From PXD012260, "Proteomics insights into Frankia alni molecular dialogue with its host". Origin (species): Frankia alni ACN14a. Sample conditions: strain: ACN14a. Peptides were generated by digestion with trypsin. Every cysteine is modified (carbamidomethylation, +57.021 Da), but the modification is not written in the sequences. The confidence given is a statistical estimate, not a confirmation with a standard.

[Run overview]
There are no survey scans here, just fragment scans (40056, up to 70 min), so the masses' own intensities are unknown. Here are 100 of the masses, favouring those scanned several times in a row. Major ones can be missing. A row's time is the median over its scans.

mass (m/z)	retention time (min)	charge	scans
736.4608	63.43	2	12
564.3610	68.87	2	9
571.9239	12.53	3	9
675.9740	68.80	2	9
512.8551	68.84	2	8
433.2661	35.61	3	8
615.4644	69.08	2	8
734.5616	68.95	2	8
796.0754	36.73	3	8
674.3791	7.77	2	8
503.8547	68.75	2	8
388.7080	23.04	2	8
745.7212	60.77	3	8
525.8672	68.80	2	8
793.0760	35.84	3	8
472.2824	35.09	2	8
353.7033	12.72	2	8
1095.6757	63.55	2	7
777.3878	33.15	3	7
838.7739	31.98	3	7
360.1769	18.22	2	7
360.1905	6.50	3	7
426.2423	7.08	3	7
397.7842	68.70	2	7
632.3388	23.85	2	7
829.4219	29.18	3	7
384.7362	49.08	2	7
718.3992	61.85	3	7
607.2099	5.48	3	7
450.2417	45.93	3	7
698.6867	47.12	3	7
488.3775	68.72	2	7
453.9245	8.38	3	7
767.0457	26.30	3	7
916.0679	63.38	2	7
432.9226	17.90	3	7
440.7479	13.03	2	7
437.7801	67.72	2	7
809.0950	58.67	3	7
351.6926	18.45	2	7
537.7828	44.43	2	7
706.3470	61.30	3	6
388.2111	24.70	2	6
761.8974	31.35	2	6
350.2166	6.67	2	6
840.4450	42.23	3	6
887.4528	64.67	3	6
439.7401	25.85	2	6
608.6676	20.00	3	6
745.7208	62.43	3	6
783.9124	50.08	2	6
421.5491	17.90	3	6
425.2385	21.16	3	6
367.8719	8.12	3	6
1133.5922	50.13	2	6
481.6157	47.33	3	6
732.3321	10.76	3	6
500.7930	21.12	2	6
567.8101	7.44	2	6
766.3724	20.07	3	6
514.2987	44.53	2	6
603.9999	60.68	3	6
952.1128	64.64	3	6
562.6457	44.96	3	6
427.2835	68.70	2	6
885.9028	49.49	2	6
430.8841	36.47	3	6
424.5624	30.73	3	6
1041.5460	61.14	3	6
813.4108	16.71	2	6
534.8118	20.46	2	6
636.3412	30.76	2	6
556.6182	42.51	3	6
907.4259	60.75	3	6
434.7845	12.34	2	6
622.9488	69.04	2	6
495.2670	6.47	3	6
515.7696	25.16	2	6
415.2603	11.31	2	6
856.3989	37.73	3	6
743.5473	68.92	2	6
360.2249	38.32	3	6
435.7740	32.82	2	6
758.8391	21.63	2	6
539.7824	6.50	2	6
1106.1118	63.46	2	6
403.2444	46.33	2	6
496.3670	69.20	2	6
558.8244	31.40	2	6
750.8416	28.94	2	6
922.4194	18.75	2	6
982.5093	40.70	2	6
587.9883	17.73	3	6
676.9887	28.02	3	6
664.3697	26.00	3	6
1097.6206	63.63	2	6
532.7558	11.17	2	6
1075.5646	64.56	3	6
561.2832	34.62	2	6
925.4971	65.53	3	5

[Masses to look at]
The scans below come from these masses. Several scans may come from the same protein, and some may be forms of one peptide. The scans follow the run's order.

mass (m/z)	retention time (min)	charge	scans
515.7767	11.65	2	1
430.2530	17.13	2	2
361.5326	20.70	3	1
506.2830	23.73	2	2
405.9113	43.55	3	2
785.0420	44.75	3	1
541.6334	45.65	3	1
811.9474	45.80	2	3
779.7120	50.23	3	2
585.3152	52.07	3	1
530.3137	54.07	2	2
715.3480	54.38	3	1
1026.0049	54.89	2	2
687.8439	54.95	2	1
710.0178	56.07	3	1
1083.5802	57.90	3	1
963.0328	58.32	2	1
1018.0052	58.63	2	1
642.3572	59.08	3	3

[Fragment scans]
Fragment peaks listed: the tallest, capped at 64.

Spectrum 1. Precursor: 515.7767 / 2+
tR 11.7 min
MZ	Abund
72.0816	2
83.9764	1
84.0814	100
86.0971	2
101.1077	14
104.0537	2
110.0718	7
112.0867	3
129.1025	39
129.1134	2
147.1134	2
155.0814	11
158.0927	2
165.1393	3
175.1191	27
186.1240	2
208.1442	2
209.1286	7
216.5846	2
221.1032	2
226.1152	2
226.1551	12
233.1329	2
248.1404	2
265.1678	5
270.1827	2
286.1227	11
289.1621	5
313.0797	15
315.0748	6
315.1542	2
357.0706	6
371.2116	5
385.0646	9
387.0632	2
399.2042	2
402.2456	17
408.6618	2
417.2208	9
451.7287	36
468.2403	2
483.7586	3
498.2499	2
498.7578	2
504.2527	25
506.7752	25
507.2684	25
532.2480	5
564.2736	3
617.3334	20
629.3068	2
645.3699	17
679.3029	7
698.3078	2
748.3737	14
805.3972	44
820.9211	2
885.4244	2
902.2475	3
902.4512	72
Putative peptide: KPGMLSGGQR
Match confidence: 99%
Fragment ions: {"175.1191": "y1", "417.2208": "y4", "504.2527": "y5", "617.3334": "y6", "748.3737": "y7", "805.3972": "y8", "902.4512": "y9", "451.7287": "y9++", "226.1551": "b2", "158.0927": "y1-NH3", "885.4244": "y9-NH3", "208.1442": "b2-H2O", "209.1286": "b2-NH3", "265.1678": "b3-H2O", "101.1077": "a1", "506.7752": "parent-H2O++", "507.2684": "parent-NH3++", "155.0814": "internal PG", "286.1227": "internal PGM", "399.2042": "internal PGML", "84.0814": "Imm-K-NH3", "86.0971": "Imm-L/I", "104.0537": "Imm-M", "112.0867": "Imm-R-NH3", "129.1134": "Imm-R"}

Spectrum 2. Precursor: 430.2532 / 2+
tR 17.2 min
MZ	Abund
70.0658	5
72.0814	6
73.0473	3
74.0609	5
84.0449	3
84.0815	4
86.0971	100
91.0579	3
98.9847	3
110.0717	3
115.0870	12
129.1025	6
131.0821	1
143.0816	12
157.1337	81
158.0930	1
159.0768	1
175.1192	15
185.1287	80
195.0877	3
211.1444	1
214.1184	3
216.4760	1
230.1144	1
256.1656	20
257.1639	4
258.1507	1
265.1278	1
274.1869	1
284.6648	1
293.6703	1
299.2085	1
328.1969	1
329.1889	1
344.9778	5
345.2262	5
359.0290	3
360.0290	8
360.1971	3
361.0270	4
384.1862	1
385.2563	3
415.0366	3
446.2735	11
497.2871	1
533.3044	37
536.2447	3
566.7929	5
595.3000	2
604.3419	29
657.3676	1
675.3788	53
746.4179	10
Putative peptide: LAAASTAVR
Match confidence: 99%
Fragment ions: {"175.1192": "y1", "274.1869": "y2", "345.2262": "y3", "446.2735": "y4", "533.3044": "y5", "604.3419": "y6", "675.3788": "y7", "746.4179": "y8", "185.1287": "b2", "256.1656": "b3", "158.0930": "y1-NH3", "257.1639": "y2-NH3", "328.1969": "y3-NH3", "258.1507": "y5-H2O++", "293.6703": "y6-H2O++", "657.3676": "y7-H2O", "329.1889": "y7-H2O++", "157.1337": "a2", "115.0870": "internal AA-CO", "131.0821": "internal AS-CO", "143.0816": "internal AA", "159.0768": "internal AS", "214.1184": "internal AAA", "230.1144": "internal AAS", "72.0814": "Imm-V", "74.0609": "Imm-T", "86.0971": "Imm-L/I"}

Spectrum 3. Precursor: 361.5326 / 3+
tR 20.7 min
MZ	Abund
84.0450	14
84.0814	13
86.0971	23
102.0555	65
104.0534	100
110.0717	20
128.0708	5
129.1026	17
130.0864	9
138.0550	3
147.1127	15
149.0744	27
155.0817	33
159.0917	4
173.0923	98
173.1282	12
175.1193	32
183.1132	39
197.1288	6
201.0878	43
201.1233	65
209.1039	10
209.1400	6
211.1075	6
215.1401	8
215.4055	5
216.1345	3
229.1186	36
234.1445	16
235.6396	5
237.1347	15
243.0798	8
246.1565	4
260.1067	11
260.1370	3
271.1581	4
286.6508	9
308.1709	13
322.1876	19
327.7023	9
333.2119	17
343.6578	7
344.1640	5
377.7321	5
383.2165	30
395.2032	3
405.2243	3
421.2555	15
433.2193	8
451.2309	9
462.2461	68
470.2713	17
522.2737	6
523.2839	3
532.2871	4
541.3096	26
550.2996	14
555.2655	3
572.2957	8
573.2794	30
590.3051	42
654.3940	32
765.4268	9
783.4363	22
Putative peptide: AEVELAHVSK
Match confidence: 99%
Fragment ions: {"147.1127": "y1", "234.1445": "y2", "333.2119": "y3", "470.2713": "y4", "235.6396": "y4++", "541.3096": "y5", "271.1581": "y5++", "654.3940": "y6", "327.7023": "y6++", "783.4363": "y7", "201.0878": "b2", "129.1026": "y1-H2O", "130.0864": "y1-NH3", "216.1345": "y2-H2O", "765.4268": "y7-H2O", "383.2165": "y7-H2O++", "173.0923": "a2", "308.1709": "internal AHV", "322.1876": "internal LAH", "395.2032": "internal AHVS", "421.2555": "internal LAHV", "451.2309": "internal ELAH", "84.0450": "Imm-E-H2O", "84.0814": "Imm-K-NH3", "86.0971": "Imm-L/I", "102.0555": "Imm-E", "110.0717": "Imm-H"}

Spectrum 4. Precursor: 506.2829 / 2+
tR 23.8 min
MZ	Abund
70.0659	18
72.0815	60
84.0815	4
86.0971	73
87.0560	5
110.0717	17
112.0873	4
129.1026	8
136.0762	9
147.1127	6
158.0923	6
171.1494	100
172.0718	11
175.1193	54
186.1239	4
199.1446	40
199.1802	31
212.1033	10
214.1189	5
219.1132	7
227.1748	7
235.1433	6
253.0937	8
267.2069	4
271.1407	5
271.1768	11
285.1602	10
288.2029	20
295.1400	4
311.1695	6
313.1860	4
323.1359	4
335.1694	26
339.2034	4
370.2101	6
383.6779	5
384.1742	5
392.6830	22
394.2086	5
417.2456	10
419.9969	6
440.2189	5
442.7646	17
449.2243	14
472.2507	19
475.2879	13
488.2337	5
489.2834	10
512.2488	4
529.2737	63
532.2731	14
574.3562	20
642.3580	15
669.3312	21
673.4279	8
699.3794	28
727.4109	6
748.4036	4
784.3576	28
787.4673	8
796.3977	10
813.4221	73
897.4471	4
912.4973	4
Putative peptide: VVNGLGPAER
Match confidence: 99%
Fragment ions: {"175.1193": "y1", "472.2507": "y4", "529.2737": "y5", "642.3580": "y6", "699.3794": "y7", "813.4221": "y8", "912.4973": "y9", "199.1446": "b2", "313.1860": "b3", "370.2101": "b4", "158.0923": "y1-NH3", "512.2488": "y5-NH3", "796.3977": "y8-NH3", "171.1494": "a2", "172.0718": "internal NG", "186.1239": "internal VN-CO", "214.1189": "internal VN", "271.1407": "internal VNG", "339.2034": "internal LGPA", "70.0659": "Imm-P", "72.0815": "Imm-V", "86.0971": "Imm-L/I", "87.0560": "Imm-N", "112.0873": "Imm-R-NH3"}
Looks chimeric with: AGPNVVTQVK/2 at m/z 506.79, with y1 147.1127, y4 475.2879, y5 574.3562, y6 673.4279, y7 787.4673

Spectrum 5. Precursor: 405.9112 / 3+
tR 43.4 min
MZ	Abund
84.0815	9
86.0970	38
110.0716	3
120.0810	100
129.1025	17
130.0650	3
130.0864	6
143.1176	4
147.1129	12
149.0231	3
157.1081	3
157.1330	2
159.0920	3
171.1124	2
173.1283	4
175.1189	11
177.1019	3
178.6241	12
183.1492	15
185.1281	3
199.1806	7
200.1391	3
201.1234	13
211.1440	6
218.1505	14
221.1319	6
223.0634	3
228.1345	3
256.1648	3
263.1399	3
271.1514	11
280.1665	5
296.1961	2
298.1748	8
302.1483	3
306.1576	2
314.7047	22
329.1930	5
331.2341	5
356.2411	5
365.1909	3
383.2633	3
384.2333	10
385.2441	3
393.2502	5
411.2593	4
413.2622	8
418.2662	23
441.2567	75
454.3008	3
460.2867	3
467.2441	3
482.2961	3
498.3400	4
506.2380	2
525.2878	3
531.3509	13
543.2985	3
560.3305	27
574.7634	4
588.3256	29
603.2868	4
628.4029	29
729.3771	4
Putative peptide: RNIGFPLSLAK
Match confidence: 99%
Fragment ions: {"147.1129": "y1", "218.1505": "y2", "331.2341": "y3", "418.2662": "y4", "531.3509": "y5", "628.4029": "y6", "314.7047": "y6++", "271.1514": "b2", "384.2333": "b3", "441.2567": "b4", "221.1319": "b4++", "588.3256": "b5", "129.1025": "y1-H2O", "130.0864": "y1-NH3", "200.1391": "y2-H2O", "201.1234": "y2-NH3", "356.2411": "a3", "413.2622": "a4", "560.3305": "a5", "143.1176": "internal IG-CO", "157.1330": "internal LA-CO", "171.1124": "internal IG", "183.1492": "internal PL-CO", "185.1281": "internal LA", "211.1440": "internal PL", "228.1345": "internal NI", "280.1665": "internal PLS-H2O", "298.1748": "internal PLS", "302.1483": "internal GFP", "385.2441": "internal LSLA", "411.2593": "internal PLSL", "482.2961": "internal PLSLA", "84.0815": "Imm-K-NH3", "86.0970": "Imm-L/I", "120.0810": "Imm-F"}

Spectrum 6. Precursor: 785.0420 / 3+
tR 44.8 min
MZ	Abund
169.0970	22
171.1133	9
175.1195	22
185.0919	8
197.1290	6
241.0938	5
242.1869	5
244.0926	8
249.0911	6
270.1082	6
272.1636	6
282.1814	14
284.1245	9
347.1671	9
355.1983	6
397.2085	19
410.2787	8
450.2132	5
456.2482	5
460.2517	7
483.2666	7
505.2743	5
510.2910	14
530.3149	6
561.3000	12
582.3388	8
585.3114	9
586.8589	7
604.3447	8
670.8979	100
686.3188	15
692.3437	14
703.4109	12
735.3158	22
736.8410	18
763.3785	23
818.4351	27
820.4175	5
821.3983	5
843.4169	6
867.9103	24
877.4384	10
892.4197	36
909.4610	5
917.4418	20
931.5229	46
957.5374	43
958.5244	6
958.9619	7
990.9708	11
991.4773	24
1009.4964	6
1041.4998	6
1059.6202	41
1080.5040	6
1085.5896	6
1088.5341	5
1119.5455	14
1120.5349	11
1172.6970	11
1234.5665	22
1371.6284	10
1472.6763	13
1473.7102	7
Putative peptide: LGTTM[Oxidation]VYVTHDQVEAMTLGDR
Match confidence: 99%
Fragment ions: {"175.1195": "y1", "347.1671": "y3", "460.2517": "y4", "561.3000": "y5", "692.3437": "y6", "763.3785": "y7", "892.4197": "y8", "991.4773": "y9", "1371.6284": "y12", "686.3188": "y12++", "1472.6763": "y13", "736.8410": "y13++", "867.9103": "y15++", "917.4418": "y16++", "990.9708": "y17++", "1041.4998": "y18++", "1120.5349": "y20++", "171.1133": "b2", "272.1636": "b3", "1119.5455": "b10", "1234.5665": "b11", "958.9619": "y17-CH4SO++", "355.1983": "b4-H2O", "456.2482": "b5-CH4SO"}
Looks chimeric with: LDPAIKLDVVTGTAR/2 at m/z 784.95, with b4 397.2085, y5 505.2743, b5 510.2910, y6 604.3447, y7 703.4109, y8 818.4351, y9 931.5229, y10 1059.6202, y11 1172.6970

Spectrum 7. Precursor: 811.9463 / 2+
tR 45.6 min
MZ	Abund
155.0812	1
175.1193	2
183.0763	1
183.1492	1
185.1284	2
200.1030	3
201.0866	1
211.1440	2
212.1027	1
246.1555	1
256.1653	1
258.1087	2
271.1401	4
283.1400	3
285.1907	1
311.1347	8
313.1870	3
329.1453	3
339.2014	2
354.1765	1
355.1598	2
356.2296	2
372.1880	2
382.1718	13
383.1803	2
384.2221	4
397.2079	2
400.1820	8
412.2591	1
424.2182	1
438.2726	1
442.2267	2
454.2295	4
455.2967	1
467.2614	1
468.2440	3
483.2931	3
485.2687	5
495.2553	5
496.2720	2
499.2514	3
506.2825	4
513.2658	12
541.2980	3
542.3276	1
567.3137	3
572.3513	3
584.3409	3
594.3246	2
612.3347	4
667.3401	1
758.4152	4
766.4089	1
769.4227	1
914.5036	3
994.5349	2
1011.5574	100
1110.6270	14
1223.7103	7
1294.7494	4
Putative peptide: EAGAALVPGVGEQVVAR
Match confidence: 99%
Fragment ions: {"175.1193": "y1", "246.1555": "y2", "572.3513": "y5", "758.4152": "y7", "914.5036": "y9", "1011.5574": "y10", "506.2825": "y10++", "1110.6270": "y11", "1223.7103": "y12", "1294.7494": "y13", "201.0866": "b2", "258.1087": "b3", "329.1453": "b4", "400.1820": "b5", "513.2658": "b6", "612.3347": "b7", "766.4089": "b9", "994.5349": "y10-NH3", "183.0763": "b2-H2O", "311.1347": "b4-H2O", "382.1718": "b5-H2O", "495.2553": "b6-H2O", "594.3246": "b7-H2O", "372.1880": "a5", "485.2687": "a6", "584.3409": "a7", "155.0812": "internal PG", "185.1284": "internal AL", "200.1030": "internal AGA", "256.1653": "internal AAL", "271.1401": "internal AGAA", "313.1870": "internal GAAL"}

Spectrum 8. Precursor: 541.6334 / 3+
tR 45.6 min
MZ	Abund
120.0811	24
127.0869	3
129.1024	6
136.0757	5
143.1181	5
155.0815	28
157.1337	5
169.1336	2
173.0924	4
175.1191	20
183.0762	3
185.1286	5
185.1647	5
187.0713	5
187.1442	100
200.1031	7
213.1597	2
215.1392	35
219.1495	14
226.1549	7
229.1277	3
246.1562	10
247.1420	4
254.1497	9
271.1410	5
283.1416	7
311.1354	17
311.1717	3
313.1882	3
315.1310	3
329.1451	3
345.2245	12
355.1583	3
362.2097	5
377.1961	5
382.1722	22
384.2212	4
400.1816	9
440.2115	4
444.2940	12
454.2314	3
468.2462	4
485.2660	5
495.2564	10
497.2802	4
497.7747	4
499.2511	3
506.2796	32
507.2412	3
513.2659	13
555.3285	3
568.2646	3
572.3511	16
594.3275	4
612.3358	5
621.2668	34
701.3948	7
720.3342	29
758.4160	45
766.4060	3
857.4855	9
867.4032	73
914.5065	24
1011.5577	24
The same neutral mass as scan 7, in a different charge state and at about the same time. Recurring here: that scan's b9, y1, y2, y5, y7, y9, y10 and y10++.
Putative peptide: EAGAALVPGVGEQVVAR
Match confidence: 99%
Fragment ions: {"175.1191": "y1", "246.1562": "y2", "345.2245": "y3", "444.2940": "y4", "572.3511": "y5", "701.3948": "y6", "758.4160": "y7", "857.4855": "y8", "914.5065": "y9", "1011.5577": "y10", "506.2796": "y10++", "329.1451": "b4", "400.1816": "b5", "513.2659": "b6", "612.3358": "b7", "766.4060": "b9", "229.1277": "y2-NH3", "555.3285": "y5-NH3", "497.2802": "y10-H2O++", "497.7747": "y10-NH3++", "183.0762": "b2-H2O", "311.1354": "b4-H2O", "382.1722": "b5-H2O", "495.2564": "b6-H2O", "594.3275": "b7-H2O", "173.0924": "a2", "127.0869": "internal PG-CO", "155.0815": "internal PG", "157.1337": "internal AL-CO", "185.1286": "internal AL", "185.1647": "internal LV-CO", "187.0713": "internal GE", "200.1031": "internal AGA", "213.1597": "internal LV", "254.1497": "internal VPG", "271.1410": "internal AGAA", "311.1717": "internal PGVG", "313.1882": "internal GAAL", "315.1310": "internal GEQ", "440.2115": "internal PGVGE"}

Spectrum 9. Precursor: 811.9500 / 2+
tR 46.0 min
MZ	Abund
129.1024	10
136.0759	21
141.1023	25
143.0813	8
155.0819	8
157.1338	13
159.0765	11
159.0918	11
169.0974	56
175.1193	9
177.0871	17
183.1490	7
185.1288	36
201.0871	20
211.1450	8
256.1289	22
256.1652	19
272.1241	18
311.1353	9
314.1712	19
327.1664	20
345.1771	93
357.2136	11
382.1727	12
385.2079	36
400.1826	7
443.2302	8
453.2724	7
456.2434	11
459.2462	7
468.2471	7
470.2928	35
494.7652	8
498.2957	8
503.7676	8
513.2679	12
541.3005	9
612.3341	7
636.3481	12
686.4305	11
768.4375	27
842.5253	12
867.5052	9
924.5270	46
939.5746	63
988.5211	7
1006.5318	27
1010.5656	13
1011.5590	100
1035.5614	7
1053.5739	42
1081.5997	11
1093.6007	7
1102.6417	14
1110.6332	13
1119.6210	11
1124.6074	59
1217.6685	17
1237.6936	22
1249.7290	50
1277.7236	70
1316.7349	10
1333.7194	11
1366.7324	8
Putative peptide: LAAELAEGVRAPVPASA isolated at M+1
Match confidence: 90%
Fragment ions: {"177.0871": "y2", "345.1771": "y4", "541.3005": "y6", "612.3341": "y7", "768.4375": "y8", "867.5052": "y9", "924.5270": "y10", "1053.5739": "y11", "1124.6074": "y12", "1237.6936": "y13", "1366.7324": "y14", "185.1288": "b2", "256.1652": "b3", "385.2079": "b4", "498.2957": "b5", "1010.5656": "b10", "1081.5997": "b11", "1277.7236": "b13", "159.0765": "y2-H2O", "327.1664": "y4-H2O", "1035.5614": "y11-H2O", "157.1338": "a2", "357.2136": "a4", "1249.7290": "a13", "141.1023": "internal AP-CO", "143.0813": "internal AA", "169.0974": "internal AP", "201.0871": "internal AE", "256.1289": "internal PAS", "272.1241": "internal AAE", "314.1712": "internal AEL"}
Looks chimeric with: GVAALHSPTTAIVDYPGVAQALRK/3 at m/z 812.45, with b7 636.3481, y6 686.4305, y8 842.5253, y9 939.5746, b11 1006.5318, y10 1102.6417, b12 1119.6210, y11 1217.6685, y12 1316.7349, b14 1333.7194

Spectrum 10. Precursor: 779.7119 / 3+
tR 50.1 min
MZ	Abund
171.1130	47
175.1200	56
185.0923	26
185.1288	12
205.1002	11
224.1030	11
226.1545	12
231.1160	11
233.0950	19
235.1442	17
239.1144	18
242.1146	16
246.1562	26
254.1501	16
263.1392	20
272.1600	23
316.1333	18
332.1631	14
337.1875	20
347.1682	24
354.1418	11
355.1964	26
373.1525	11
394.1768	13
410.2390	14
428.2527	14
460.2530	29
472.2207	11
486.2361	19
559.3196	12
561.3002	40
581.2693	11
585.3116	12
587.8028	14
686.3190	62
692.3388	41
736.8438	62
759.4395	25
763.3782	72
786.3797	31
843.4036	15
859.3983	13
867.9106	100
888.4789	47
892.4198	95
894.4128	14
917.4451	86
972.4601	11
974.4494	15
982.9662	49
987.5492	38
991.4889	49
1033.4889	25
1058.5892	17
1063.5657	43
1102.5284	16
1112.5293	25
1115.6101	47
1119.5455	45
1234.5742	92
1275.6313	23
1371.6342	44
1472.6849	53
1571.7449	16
Against scan 6, the neutral mass is about 15.99 Da lighter. The peaks in common include that scan's y8, y9, y12, y12++, y13, y13++, y15++ and y16++. Shifted by that mass, divided by the ion's charge: scan 6's y17++ to 982.9662, y18++ to 1033.4889, y20++ to 1112.5293.
Putative peptide: LGTTMVYVTHDQVEAMTLGDR
Match confidence: 99%
Fragment ions: {"175.1200": "y1", "347.1682": "y3", "460.2530": "y4", "561.3002": "y5", "692.3388": "y6", "763.3782": "y7", "892.4198": "y8", "991.4889": "y9", "1119.5455": "y10", "1234.5742": "y11", "1371.6342": "y12", "686.3190": "y12++", "1472.6849": "y13", "736.8438": "y13++", "1571.7449": "y14", "786.3797": "y14++", "867.9106": "y15++", "917.4451": "y16++", "982.9662": "y17++", "1033.4889": "y18++", "1112.5293": "y20++", "171.1130": "b2", "272.1600": "b3", "1102.5284": "y10-NH3", "859.3983": "y15-NH3++", "254.1501": "b3-H2O", "355.1964": "b4-H2O", "486.2361": "b5-H2O", "585.3116": "b6-H2O", "205.1002": "internal TM-CO", "231.1160": "internal MV", "233.0950": "internal TM", "235.1442": "internal VY-CO", "239.1144": "internal TH", "263.1392": "internal VY", "332.1631": "internal TMV", "354.1418": "internal THD", "394.1768": "internal MVY"}

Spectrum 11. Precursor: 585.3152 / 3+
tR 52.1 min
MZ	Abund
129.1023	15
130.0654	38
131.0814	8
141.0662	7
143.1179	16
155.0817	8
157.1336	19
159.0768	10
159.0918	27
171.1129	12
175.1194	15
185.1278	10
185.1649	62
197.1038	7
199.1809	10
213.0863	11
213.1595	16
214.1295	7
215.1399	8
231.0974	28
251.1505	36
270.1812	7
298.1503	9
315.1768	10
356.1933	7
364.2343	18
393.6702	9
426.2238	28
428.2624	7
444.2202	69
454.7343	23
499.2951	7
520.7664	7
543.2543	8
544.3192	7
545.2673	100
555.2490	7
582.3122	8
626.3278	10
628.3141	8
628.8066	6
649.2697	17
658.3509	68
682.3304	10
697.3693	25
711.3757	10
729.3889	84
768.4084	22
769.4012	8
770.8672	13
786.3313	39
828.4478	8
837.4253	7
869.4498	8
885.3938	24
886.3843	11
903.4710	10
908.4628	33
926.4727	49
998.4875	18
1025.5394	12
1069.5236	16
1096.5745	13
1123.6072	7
Putative peptide: LHLFDAATGVALTGRPD
Match confidence: 99%
Fragment ions: {"231.0974": "y2", "444.2202": "y4", "545.2673": "y5", "658.3509": "y6", "729.3889": "y7", "251.1505": "b2", "364.2343": "b3", "626.3278": "b5", "697.3693": "b6", "768.4084": "b7", "869.4498": "b8", "926.4727": "b9", "1025.5394": "b10", "1096.5745": "b11", "213.0863": "y2-H2O", "711.3757": "y7-H2O", "356.1933": "y7-H2O++", "520.7664": "y11-NH3++", "426.2238": "b8-H2O++", "908.4628": "b9-H2O", "454.7343": "b9-H2O++", "131.0814": "internal TG-CO", "141.0662": "internal TG-H2O", "143.1179": "internal VA-CO", "157.1336": "internal AL-CO", "159.0768": "internal TG", "171.1129": "internal VA", "185.1278": "internal AL", "214.1295": "internal GR", "215.1399": "internal LT", "315.1768": "internal TGR", "428.2624": "internal LTGR"}

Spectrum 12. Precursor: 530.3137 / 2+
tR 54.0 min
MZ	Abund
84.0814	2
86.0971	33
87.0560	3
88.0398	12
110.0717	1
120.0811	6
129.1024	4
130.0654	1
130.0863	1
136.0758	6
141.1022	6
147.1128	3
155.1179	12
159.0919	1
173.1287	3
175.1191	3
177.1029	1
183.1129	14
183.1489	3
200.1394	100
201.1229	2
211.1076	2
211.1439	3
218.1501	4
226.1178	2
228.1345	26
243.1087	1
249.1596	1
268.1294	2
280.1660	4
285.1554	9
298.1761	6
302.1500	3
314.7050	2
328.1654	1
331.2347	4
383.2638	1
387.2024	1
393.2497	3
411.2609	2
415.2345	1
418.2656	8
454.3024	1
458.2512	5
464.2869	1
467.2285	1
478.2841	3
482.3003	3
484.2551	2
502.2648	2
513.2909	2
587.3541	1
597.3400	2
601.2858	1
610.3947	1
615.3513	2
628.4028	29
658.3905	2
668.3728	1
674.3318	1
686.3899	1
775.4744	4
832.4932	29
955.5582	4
Compared with scan 5, this peptide measures about 156.10 Da lighter. Recurring here: scan 5's y1, y2, y3, y4, y6 and y6++. Moved by the same mass: scan 5's b3 to 228.1345 (b2 here), b4 to 285.1554 (b3 here).
Putative peptide: NIGFPLSLAK
Match confidence: 99%
Fragment ions: {"147.1128": "y1", "218.1501": "y2", "331.2347": "y3", "418.2656": "y4", "628.4028": "y6", "314.7050": "y6++", "775.4744": "y7", "832.4932": "y8", "228.1345": "b2", "285.1554": "b3", "129.1024": "y1-H2O", "130.0863": "y1-NH3", "201.1229": "y2-NH3", "610.3947": "y6-H2O", "464.2869": "y9-H2O++", "211.1076": "b2-NH3", "268.1294": "b3-NH3", "87.0560": "a1", "200.1394": "a2", "183.1489": "internal PL-CO", "211.1439": "internal PL", "280.1660": "internal PLS-H2O", "298.1761": "internal PLS", "302.1500": "internal GFP", "411.2609": "internal PLSL", "415.2345": "internal IGFP", "482.3003": "internal PLSLA", "84.0814": "Imm-K-NH3", "86.0971": "Imm-L/I", "120.0811": "Imm-F"}

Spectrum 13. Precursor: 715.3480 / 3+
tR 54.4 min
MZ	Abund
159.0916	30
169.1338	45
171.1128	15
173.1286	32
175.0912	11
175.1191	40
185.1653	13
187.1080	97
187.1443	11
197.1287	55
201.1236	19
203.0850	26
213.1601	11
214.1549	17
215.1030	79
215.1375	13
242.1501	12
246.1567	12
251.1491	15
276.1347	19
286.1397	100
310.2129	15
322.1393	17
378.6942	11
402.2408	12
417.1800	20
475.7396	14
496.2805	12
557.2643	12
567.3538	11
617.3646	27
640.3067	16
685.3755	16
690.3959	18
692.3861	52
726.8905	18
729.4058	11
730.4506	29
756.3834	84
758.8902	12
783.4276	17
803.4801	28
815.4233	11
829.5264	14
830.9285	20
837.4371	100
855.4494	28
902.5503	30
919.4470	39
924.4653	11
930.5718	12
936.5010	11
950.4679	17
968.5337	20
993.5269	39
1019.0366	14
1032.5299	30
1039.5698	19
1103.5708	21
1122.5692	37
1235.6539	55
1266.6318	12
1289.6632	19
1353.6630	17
Putative peptide: DVAMVFQSYALYPHM[Oxidation]TVR
Match confidence: 99%
Fragment ions: {"175.1191": "y1", "756.3834": "y6", "378.6942": "y6++", "919.4470": "y7", "1032.5299": "y8", "1103.5708": "y9", "1266.6318": "y10", "1353.6630": "y11", "215.1030": "b2", "286.1397": "b3", "417.1800": "b4", "692.3861": "y6-CH4SO", "855.4494": "y7-CH4SO", "968.5337": "y8-CH4SO", "1039.5698": "y9-CH4SO", "1289.6632": "y11-CH4SO", "187.1080": "a2", "322.1393": "internal SYA"}

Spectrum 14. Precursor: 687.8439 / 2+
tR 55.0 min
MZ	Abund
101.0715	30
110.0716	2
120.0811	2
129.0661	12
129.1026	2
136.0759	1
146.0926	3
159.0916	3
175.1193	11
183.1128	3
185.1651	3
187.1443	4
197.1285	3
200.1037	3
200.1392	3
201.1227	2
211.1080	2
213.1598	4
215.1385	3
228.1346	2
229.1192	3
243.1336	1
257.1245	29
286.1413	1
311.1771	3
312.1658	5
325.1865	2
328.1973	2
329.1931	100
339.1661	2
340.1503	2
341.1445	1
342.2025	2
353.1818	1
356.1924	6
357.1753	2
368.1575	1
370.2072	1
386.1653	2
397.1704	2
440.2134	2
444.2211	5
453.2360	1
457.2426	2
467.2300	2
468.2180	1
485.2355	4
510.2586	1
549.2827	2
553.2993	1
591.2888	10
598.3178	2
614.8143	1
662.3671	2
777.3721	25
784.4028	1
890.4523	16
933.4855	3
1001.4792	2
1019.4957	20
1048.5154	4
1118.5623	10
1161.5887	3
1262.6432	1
Putative peptide: GAQVELWFDPGR
Match confidence: 99%
Fragment ions: {"175.1193": "y1", "329.1931": "y3", "444.2211": "y4", "591.2888": "y5", "777.3721": "y6", "890.4523": "y7", "1019.4957": "y8", "1118.5623": "y9", "129.0661": "b2", "257.1245": "b3", "356.1924": "b4", "485.2355": "b5", "598.3178": "b6", "784.4028": "b7", "312.1658": "y3-NH3", "1001.4792": "y8-H2O", "614.8143": "y10-H2O++", "339.1661": "b4-NH3", "467.2300": "b5-H2O", "101.0715": "a2", "328.1973": "a4", "457.2426": "a5", "200.1037": "internal AQ", "200.1392": "internal QV-CO", "201.1227": "internal VE-CO", "211.1080": "internal VE-H2O", "215.1385": "internal EL-CO", "228.1346": "internal QV", "229.1192": "internal VE", "243.1336": "internal EL", "342.2025": "internal VEL", "357.1753": "internal QVE", "120.0811": "Imm-F", "159.0916": "Imm-W"}

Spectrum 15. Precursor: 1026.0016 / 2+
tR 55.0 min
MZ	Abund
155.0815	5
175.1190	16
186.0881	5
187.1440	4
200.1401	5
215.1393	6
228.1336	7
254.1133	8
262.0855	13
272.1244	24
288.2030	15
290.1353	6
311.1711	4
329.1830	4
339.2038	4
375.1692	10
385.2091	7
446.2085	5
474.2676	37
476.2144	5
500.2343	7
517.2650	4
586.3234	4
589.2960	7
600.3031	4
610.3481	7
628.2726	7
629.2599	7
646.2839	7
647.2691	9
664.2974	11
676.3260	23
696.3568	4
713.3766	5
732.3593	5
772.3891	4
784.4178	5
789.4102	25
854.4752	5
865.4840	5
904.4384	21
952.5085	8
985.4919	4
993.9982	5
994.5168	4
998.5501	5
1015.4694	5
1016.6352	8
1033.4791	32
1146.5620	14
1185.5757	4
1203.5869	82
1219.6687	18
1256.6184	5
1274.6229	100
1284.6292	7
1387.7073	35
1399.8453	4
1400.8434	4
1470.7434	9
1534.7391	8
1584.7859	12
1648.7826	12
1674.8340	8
Putative peptide: STTLNM[Oxidation]IAGLEDISDGELR
Match confidence: 99%
Fragment ions: {"175.1190": "y1", "288.2030": "y2", "474.2676": "y4", "589.2960": "y5", "676.3260": "y6", "789.4102": "y7", "904.4384": "y8", "1033.4791": "y9", "1146.5620": "y10", "1203.5869": "y11", "1274.6229": "y12", "1387.7073": "y13", "1534.7391": "y14", "1648.7826": "y15", "290.1353": "b3", "517.2650": "b5", "664.2974": "b6", "772.3891": "y7-NH3", "1015.4694": "y9-H2O", "1185.5757": "y11-H2O", "1256.6184": "y12-H2O", "1470.7434": "y14-CH4SO", "1584.7859": "y15-CH4SO", "272.1244": "b3-H2O", "385.2091": "b4-H2O", "500.2343": "b5-NH3", "600.3031": "b6-CH4SO", "646.2839": "b6-H2O", "647.2691": "b6-NH3", "784.4178": "b8-CH4SO", "993.9982": "parent-CH4SO++", "187.1440": "internal TL-CO", "200.1401": "internal LN-CO", "215.1393": "internal TL", "228.1336": "internal LN", "262.0855": "internal NM[Oxidation]", "311.1711": "internal TLN-H2O", "329.1830": "internal TLN", "375.1692": "internal LNM[Oxidation]", "446.2085": "internal NM[Oxidation]IA", "476.2144": "internal TLNM[Oxidation]"}

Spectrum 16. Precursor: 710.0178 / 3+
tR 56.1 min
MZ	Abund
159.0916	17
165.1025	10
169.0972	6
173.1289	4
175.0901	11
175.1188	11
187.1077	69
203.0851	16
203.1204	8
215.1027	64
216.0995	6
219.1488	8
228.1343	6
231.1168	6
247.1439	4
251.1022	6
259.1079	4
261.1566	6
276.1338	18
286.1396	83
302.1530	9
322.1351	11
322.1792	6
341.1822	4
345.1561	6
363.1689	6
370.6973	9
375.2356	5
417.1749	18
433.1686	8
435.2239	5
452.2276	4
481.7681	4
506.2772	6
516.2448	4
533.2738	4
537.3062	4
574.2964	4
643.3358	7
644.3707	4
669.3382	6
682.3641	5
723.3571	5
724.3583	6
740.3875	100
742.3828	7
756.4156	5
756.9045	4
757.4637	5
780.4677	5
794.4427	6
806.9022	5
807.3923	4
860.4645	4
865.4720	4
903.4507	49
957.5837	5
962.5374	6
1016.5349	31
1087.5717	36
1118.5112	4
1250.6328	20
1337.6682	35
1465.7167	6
Relative to scan 13, the neutral mass is about 15.99 Da lighter. Recurring here: that scan's b2, b3 and y1. Shifted by that mass, divided by the ion's charge: that scan's y6 to 740.3875, y6++ to 370.6973, y7 to 903.4507, y8 to 1016.5349, y9 to 1087.5717.
Putative peptide: DVAMVFQSYALYPHMTVR
Match confidence: 99%
Fragment ions: {"175.1188": "y1", "375.2356": "y3", "506.2772": "y4", "643.3358": "y5", "740.3875": "y6", "370.6973": "y6++", "903.4507": "y7", "452.2276": "y7++", "1016.5349": "y8", "1087.5717": "y9", "1250.6328": "y10", "1337.6682": "y11", "669.3382": "y11++", "1465.7167": "y12", "806.9022": "y13++", "215.1027": "b2", "286.1396": "b3", "516.2448": "b5", "723.3571": "y6-NH3", "724.3583": "y12-H2O++", "187.1077": "a2", "175.0901": "internal AM-CO", "203.0851": "internal AM", "203.1204": "internal MV-CO", "216.0995": "internal QS", "219.1488": "internal VF-CO", "231.1168": "internal MV", "247.1439": "internal VF", "251.1022": "internal SY", "276.1338": "internal FQ", "302.1530": "internal VAM", "345.1561": "internal FQS-H2O", "363.1689": "internal FQS", "435.2239": "internal SYAL"}
Looks chimeric with: QPGLATVLVGDDPASAVYIGGK/3 at m/z 710.05, with y3 261.1566, y5 537.3062, y8 794.4427, y9 865.4720, y10 962.5374

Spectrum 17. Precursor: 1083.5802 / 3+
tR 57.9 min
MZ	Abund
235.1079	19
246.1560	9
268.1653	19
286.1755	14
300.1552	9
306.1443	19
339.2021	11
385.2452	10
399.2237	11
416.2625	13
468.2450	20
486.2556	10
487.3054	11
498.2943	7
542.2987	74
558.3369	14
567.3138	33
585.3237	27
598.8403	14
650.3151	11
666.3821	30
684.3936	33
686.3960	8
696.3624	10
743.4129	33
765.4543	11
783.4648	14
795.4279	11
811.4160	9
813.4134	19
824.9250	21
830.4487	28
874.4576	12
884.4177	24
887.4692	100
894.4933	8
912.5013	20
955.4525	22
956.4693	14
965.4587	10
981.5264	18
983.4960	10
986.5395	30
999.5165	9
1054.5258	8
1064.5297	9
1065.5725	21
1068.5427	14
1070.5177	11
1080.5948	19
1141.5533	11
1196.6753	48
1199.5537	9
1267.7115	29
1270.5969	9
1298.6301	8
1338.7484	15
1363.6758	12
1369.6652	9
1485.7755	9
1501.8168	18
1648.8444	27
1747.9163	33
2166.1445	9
Putative peptide: VSVVAEVVESVGSDKYVYAALPVGSGQAAGLAR
Match confidence: 99%
Fragment ions: {"246.1560": "y2", "416.2625": "y4", "558.3369": "y6", "686.3960": "y7", "743.4129": "y8", "830.4487": "y9", "887.4692": "y10", "986.5395": "y11", "542.2987": "y12++", "1196.6753": "y13", "598.8403": "y13++", "1267.7115": "y14", "1338.7484": "y15", "1501.8168": "y16", "286.1755": "b3", "385.2452": "b4", "585.3237": "b6", "684.3936": "b7", "783.4648": "b8", "912.5013": "b9", "1485.7755": "b15", "1648.8444": "b16", "824.9250": "b16++", "1747.9163": "b17", "874.4576": "b17++", "2166.1445": "b21", "813.4134": "y9-NH3", "1065.5725": "y12-H2O", "268.1653": "b3-H2O", "567.3138": "b6-H2O", "666.3821": "b7-H2O", "765.4543": "b8-H2O", "894.4933": "b9-H2O", "981.5264": "b10-H2O", "1080.5948": "b11-H2O", "235.1079": "internal YA", "300.1552": "internal VAE", "306.1443": "internal YAA", "399.2237": "internal VVAE"}

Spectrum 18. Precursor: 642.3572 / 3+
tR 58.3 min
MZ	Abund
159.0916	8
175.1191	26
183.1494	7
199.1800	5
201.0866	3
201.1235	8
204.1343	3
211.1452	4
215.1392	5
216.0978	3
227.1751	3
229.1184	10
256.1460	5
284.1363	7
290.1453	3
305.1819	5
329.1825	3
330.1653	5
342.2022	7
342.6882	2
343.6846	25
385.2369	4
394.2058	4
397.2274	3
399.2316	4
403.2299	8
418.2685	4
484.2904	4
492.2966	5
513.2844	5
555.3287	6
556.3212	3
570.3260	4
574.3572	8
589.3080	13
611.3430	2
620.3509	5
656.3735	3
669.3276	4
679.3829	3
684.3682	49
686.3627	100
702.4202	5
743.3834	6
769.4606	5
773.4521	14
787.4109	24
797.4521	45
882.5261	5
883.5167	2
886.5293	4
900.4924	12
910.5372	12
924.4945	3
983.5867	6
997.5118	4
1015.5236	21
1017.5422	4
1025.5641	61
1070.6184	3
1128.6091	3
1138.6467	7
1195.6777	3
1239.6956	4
Putative peptide: VREVAELLDLTPWLDR
Match confidence: 99%
Fragment ions: {"175.1191": "y1", "290.1453": "y2", "403.2299": "y3", "589.3080": "y4", "686.3627": "y5", "343.6846": "y5++", "787.4109": "y6", "394.2058": "y6++", "900.4924": "y7", "1015.5236": "y8", "1128.6091": "y9", "484.2904": "b4", "555.3287": "b5", "684.3682": "b6", "342.6882": "b6++", "797.4521": "b7", "399.2316": "b7++", "910.5372": "b8", "1025.5641": "b9", "513.2844": "b9++", "1138.6467": "b10", "1239.6956": "b11", "620.3509": "b11++", "997.5118": "y8-H2O", "611.3430": "b11-H2O++", "656.3735": "a6", "769.4606": "a7", "199.1800": "internal LL-CO", "201.0866": "internal AE", "201.1235": "internal EV-CO", "215.1392": "internal LT", "227.1751": "internal LL", "229.1184": "internal EV", "330.1653": "internal DLT", "342.2022": "internal LLD", "159.0916": "Imm-W"}
Looks chimeric with: AGISQIVWSPIAQGVLTGK/3 at m/z 642.37, with y2 204.1343, y3 305.1819, b4 329.1825, y4 418.2685, b6 570.3260, y6 574.3572, y7 702.4202, y8 773.4521, y10 983.5867, y11 1070.6184

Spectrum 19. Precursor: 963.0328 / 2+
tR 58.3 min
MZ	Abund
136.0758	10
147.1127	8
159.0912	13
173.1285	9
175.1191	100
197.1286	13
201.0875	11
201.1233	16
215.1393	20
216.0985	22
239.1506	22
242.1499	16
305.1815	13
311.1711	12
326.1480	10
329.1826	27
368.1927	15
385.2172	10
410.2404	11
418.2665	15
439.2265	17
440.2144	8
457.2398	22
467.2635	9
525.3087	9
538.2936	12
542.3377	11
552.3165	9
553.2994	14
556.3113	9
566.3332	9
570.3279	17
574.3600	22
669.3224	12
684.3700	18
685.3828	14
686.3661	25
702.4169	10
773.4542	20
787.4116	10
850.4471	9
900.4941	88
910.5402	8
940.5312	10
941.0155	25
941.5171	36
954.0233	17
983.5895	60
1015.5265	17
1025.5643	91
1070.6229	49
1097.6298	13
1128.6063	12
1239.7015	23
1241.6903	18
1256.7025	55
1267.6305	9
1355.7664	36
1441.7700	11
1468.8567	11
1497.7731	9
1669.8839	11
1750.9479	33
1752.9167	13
The same neutral mass as scan 18, in a different charge state and at about the same time. Recurring here: scan 18's b9, b11, y1, y5, y6, y7, y8 and y9.
Putative peptide: VREVAELLDLTPWLDR
Match confidence: 99%
Fragment ions: {"175.1191": "y1", "686.3661": "y5", "787.4116": "y6", "900.4941": "y7", "1015.5265": "y8", "1128.6063": "y9", "1241.6903": "y10", "1441.7700": "y12", "1669.8839": "y14", "385.2172": "b3", "684.3700": "b6", "910.5402": "b8", "1025.5643": "b9", "1239.7015": "b11", "1750.9479": "b15", "239.1506": "b2-NH3", "368.1927": "b3-NH3", "467.2635": "b4-NH3", "538.2936": "b5-NH3", "954.0233": "parent-H2O++", "197.1286": "internal LT-H2O", "201.0875": "internal AE", "215.1393": "internal LT", "159.0912": "Imm-W"}
Looks chimeric with: AGISQIVWSPIAQGVLTGK/2 at m/z 963.05, with y1 147.1127, b3 242.1499, y3 305.1815, b4 329.1826, y4 418.2665, b5 457.2398, b6 570.3279, y6 574.3600, y7 702.4169, y8 773.4542, y10 983.5895, y11 1070.6229, y12 1256.7025, y13 1355.7664, y14 1468.8567

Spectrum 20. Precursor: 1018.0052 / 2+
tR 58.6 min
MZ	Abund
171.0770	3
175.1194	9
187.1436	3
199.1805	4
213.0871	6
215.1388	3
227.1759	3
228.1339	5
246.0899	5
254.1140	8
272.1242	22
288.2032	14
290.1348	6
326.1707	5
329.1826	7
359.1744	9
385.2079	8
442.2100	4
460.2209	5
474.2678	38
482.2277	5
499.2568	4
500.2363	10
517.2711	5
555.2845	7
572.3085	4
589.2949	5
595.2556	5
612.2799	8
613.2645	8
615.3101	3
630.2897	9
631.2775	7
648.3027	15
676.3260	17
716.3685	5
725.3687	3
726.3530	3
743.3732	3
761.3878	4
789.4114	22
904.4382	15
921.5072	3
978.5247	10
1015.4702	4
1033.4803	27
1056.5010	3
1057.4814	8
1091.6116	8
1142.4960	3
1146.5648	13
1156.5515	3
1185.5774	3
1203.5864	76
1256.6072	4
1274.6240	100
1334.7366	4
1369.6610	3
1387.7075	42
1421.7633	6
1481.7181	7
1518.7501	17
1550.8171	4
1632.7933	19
Compared with scan 15, this peptide measures about 15.99 Da lighter. The peaks in common include scan 15's y6, y7, y8, y9, y10, y11, y12 and y13. Moved by the same mass: that scan's b6 to 648.3027, y14 to 1518.7501, y15 to 1632.7933.
Putative peptide: STTLNMIAGLEDISDGELR
Match confidence: 99%
Fragment ions: {"175.1194": "y1", "288.2032": "y2", "474.2678": "y4", "589.2949": "y5", "676.3260": "y6", "789.4114": "y7", "904.4382": "y8", "1033.4803": "y9", "1146.5648": "y10", "1203.5864": "y11", "1274.6240": "y12", "1387.7075": "y13", "1518.7501": "y14", "1632.7933": "y15", "290.1348": "b3", "648.3027": "b6", "761.3878": "b7", "1015.4702": "y9-H2O", "1185.5774": "y11-H2O", "1256.6072": "y12-H2O", "171.0770": "b2-H2O", "272.1242": "b3-H2O", "385.2079": "b4-H2O", "499.2568": "b5-H2O", "500.2363": "b5-NH3", "630.2897": "b6-H2O", "631.2775": "b6-NH3", "743.3732": "b7-H2O", "187.1436": "internal TL-CO", "215.1388": "internal TL", "228.1339": "internal LN", "246.0899": "internal NM", "329.1826": "internal TLN", "359.1744": "internal LNM", "460.2209": "internal TLNM"}
Looks chimeric with: LDTGVESGSVIGGAFDSLLAK/2 at m/z 1018.53, with y9 921.5072, y10 978.5247, y11 1091.6116, y14 1334.7366, y15 1421.7633, y16 1550.8171

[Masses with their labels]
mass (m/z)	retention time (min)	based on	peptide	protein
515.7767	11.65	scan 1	KPGMLSGGQR	Sugar transport protein (ABC superfamily, atp_bind) (N-terminal) putative phenotypic repressor of mal operon (C-terminal) (Q0RJA7)
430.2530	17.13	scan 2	LAAASTAVR	Sugar transport protein (ABC superfamily, atp_bind) (N-terminal) putative phenotypic repressor of mal operon (C-terminal) (Q0RJA7)
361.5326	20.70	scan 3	AEVELAHVSK	Sugar transport protein (ABC superfamily, atp_bind) (N-terminal) putative phenotypic repressor of mal operon (C-terminal) (Q0RJA7)
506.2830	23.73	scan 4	VVNGLGPAER	Sugar transport protein (ABC superfamily, atp_bind) (N-terminal) putative phenotypic repressor of mal operon (C-terminal) (Q0RJA7)
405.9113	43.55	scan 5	RNIGFPLSLAK	Sugar transport protein (ABC superfamily, atp_bind) (N-terminal) putative phenotypic repressor of mal operon (C-terminal) (Q0RJA7)
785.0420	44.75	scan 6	LGTTM[Oxidation]VYVTHDQVEAMTLGDR	Sugar transport protein (ABC superfamily, atp_bind) (N-terminal) putative phenotypic repressor of mal operon (C-terminal) (Q0RJA7)
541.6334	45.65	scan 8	EAGAALVPGVGEQVVAR	Sugar transport protein (ABC superfamily, atp_bind) (N-terminal) putative phenotypic repressor of mal operon (C-terminal) (Q0RJA7)
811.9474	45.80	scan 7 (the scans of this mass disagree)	EAGAALVPGVGEQVVAR	Sugar transport protein (ABC superfamily, atp_bind) (N-terminal) putative phenotypic repressor of mal operon (C-terminal) (Q0RJA7)
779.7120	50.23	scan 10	LGTTMVYVTHDQVEAMTLGDR	Sugar transport protein (ABC superfamily, atp_bind) (N-terminal) putative phenotypic repressor of mal operon (C-terminal) (Q0RJA7)
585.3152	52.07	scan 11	LHLFDAATGVALTGRPD	Sugar transport protein (ABC superfamily, atp_bind) (N-terminal) putative phenotypic repressor of mal operon (C-terminal) (Q0RJA7)
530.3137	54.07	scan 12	NIGFPLSLAK	Sugar transport protein (ABC superfamily, atp_bind) (N-terminal) putative phenotypic repressor of mal operon (C-terminal) (Q0RJA7)
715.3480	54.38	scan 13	DVAMVFQSYALYPHM[Oxidation]TVR	Sugar transport protein (ABC superfamily, atp_bind) (N-terminal) putative phenotypic repressor of mal operon (C-terminal) (Q0RJA7)
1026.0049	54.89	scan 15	STTLNM[Oxidation]IAGLEDISDGELR	Sugar transport protein (ABC superfamily, atp_bind) (N-terminal) putative phenotypic repressor of mal operon (C-terminal) (Q0RJA7)
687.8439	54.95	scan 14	GAQVELWFDPGR	Sugar transport protein (ABC superfamily, atp_bind) (N-terminal) putative phenotypic repressor of mal operon (C-terminal) (Q0RJA7)
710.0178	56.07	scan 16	DVAMVFQSYALYPHMTVR	Sugar transport protein (ABC superfamily, atp_bind) (N-terminal) putative phenotypic repressor of mal operon (C-terminal) (Q0RJA7)
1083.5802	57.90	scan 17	VSVVAEVVESVGSDKYVYAALPVGSGQAAGLAR	Sugar transport protein (ABC superfamily, atp_bind) (N-terminal) putative phenotypic repressor of mal operon (C-terminal) (Q0RJA7)
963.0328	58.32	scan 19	VREVAELLDLTPWLDR	Sugar transport protein (ABC superfamily, atp_bind) (N-terminal) putative phenotypic repressor of mal operon (C-terminal) (Q0RJA7)
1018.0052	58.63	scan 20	STTLNMIAGLEDISDGELR	Sugar transport protein (ABC superfamily, atp_bind) (N-terminal) putative phenotypic repressor of mal operon (C-terminal) (Q0RJA7)
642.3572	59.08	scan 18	VREVAELLDLTPWLDR	Sugar transport protein (ABC superfamily, atp_bind) (N-terminal) putative phenotypic repressor of mal operon (C-terminal) (Q0RJA7)

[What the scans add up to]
- Scans 1, 2, 3, 4, 5, 6, 7, 8, 10, 11, 12, 13, 14, 15, 16, 17, 18, 19 and 20: 14 peptides of Sugar transport protein (ABC superfamily, atp_bind) (N-terminal) putative phenotypic repressor of mal operon (C-terminal) (FRAAL3762, Q0RJA7). These scans cover residues 2-11, 44-62, 67-105, 115-140, 184-204, 325-357 and 361-415 of its 415 residues.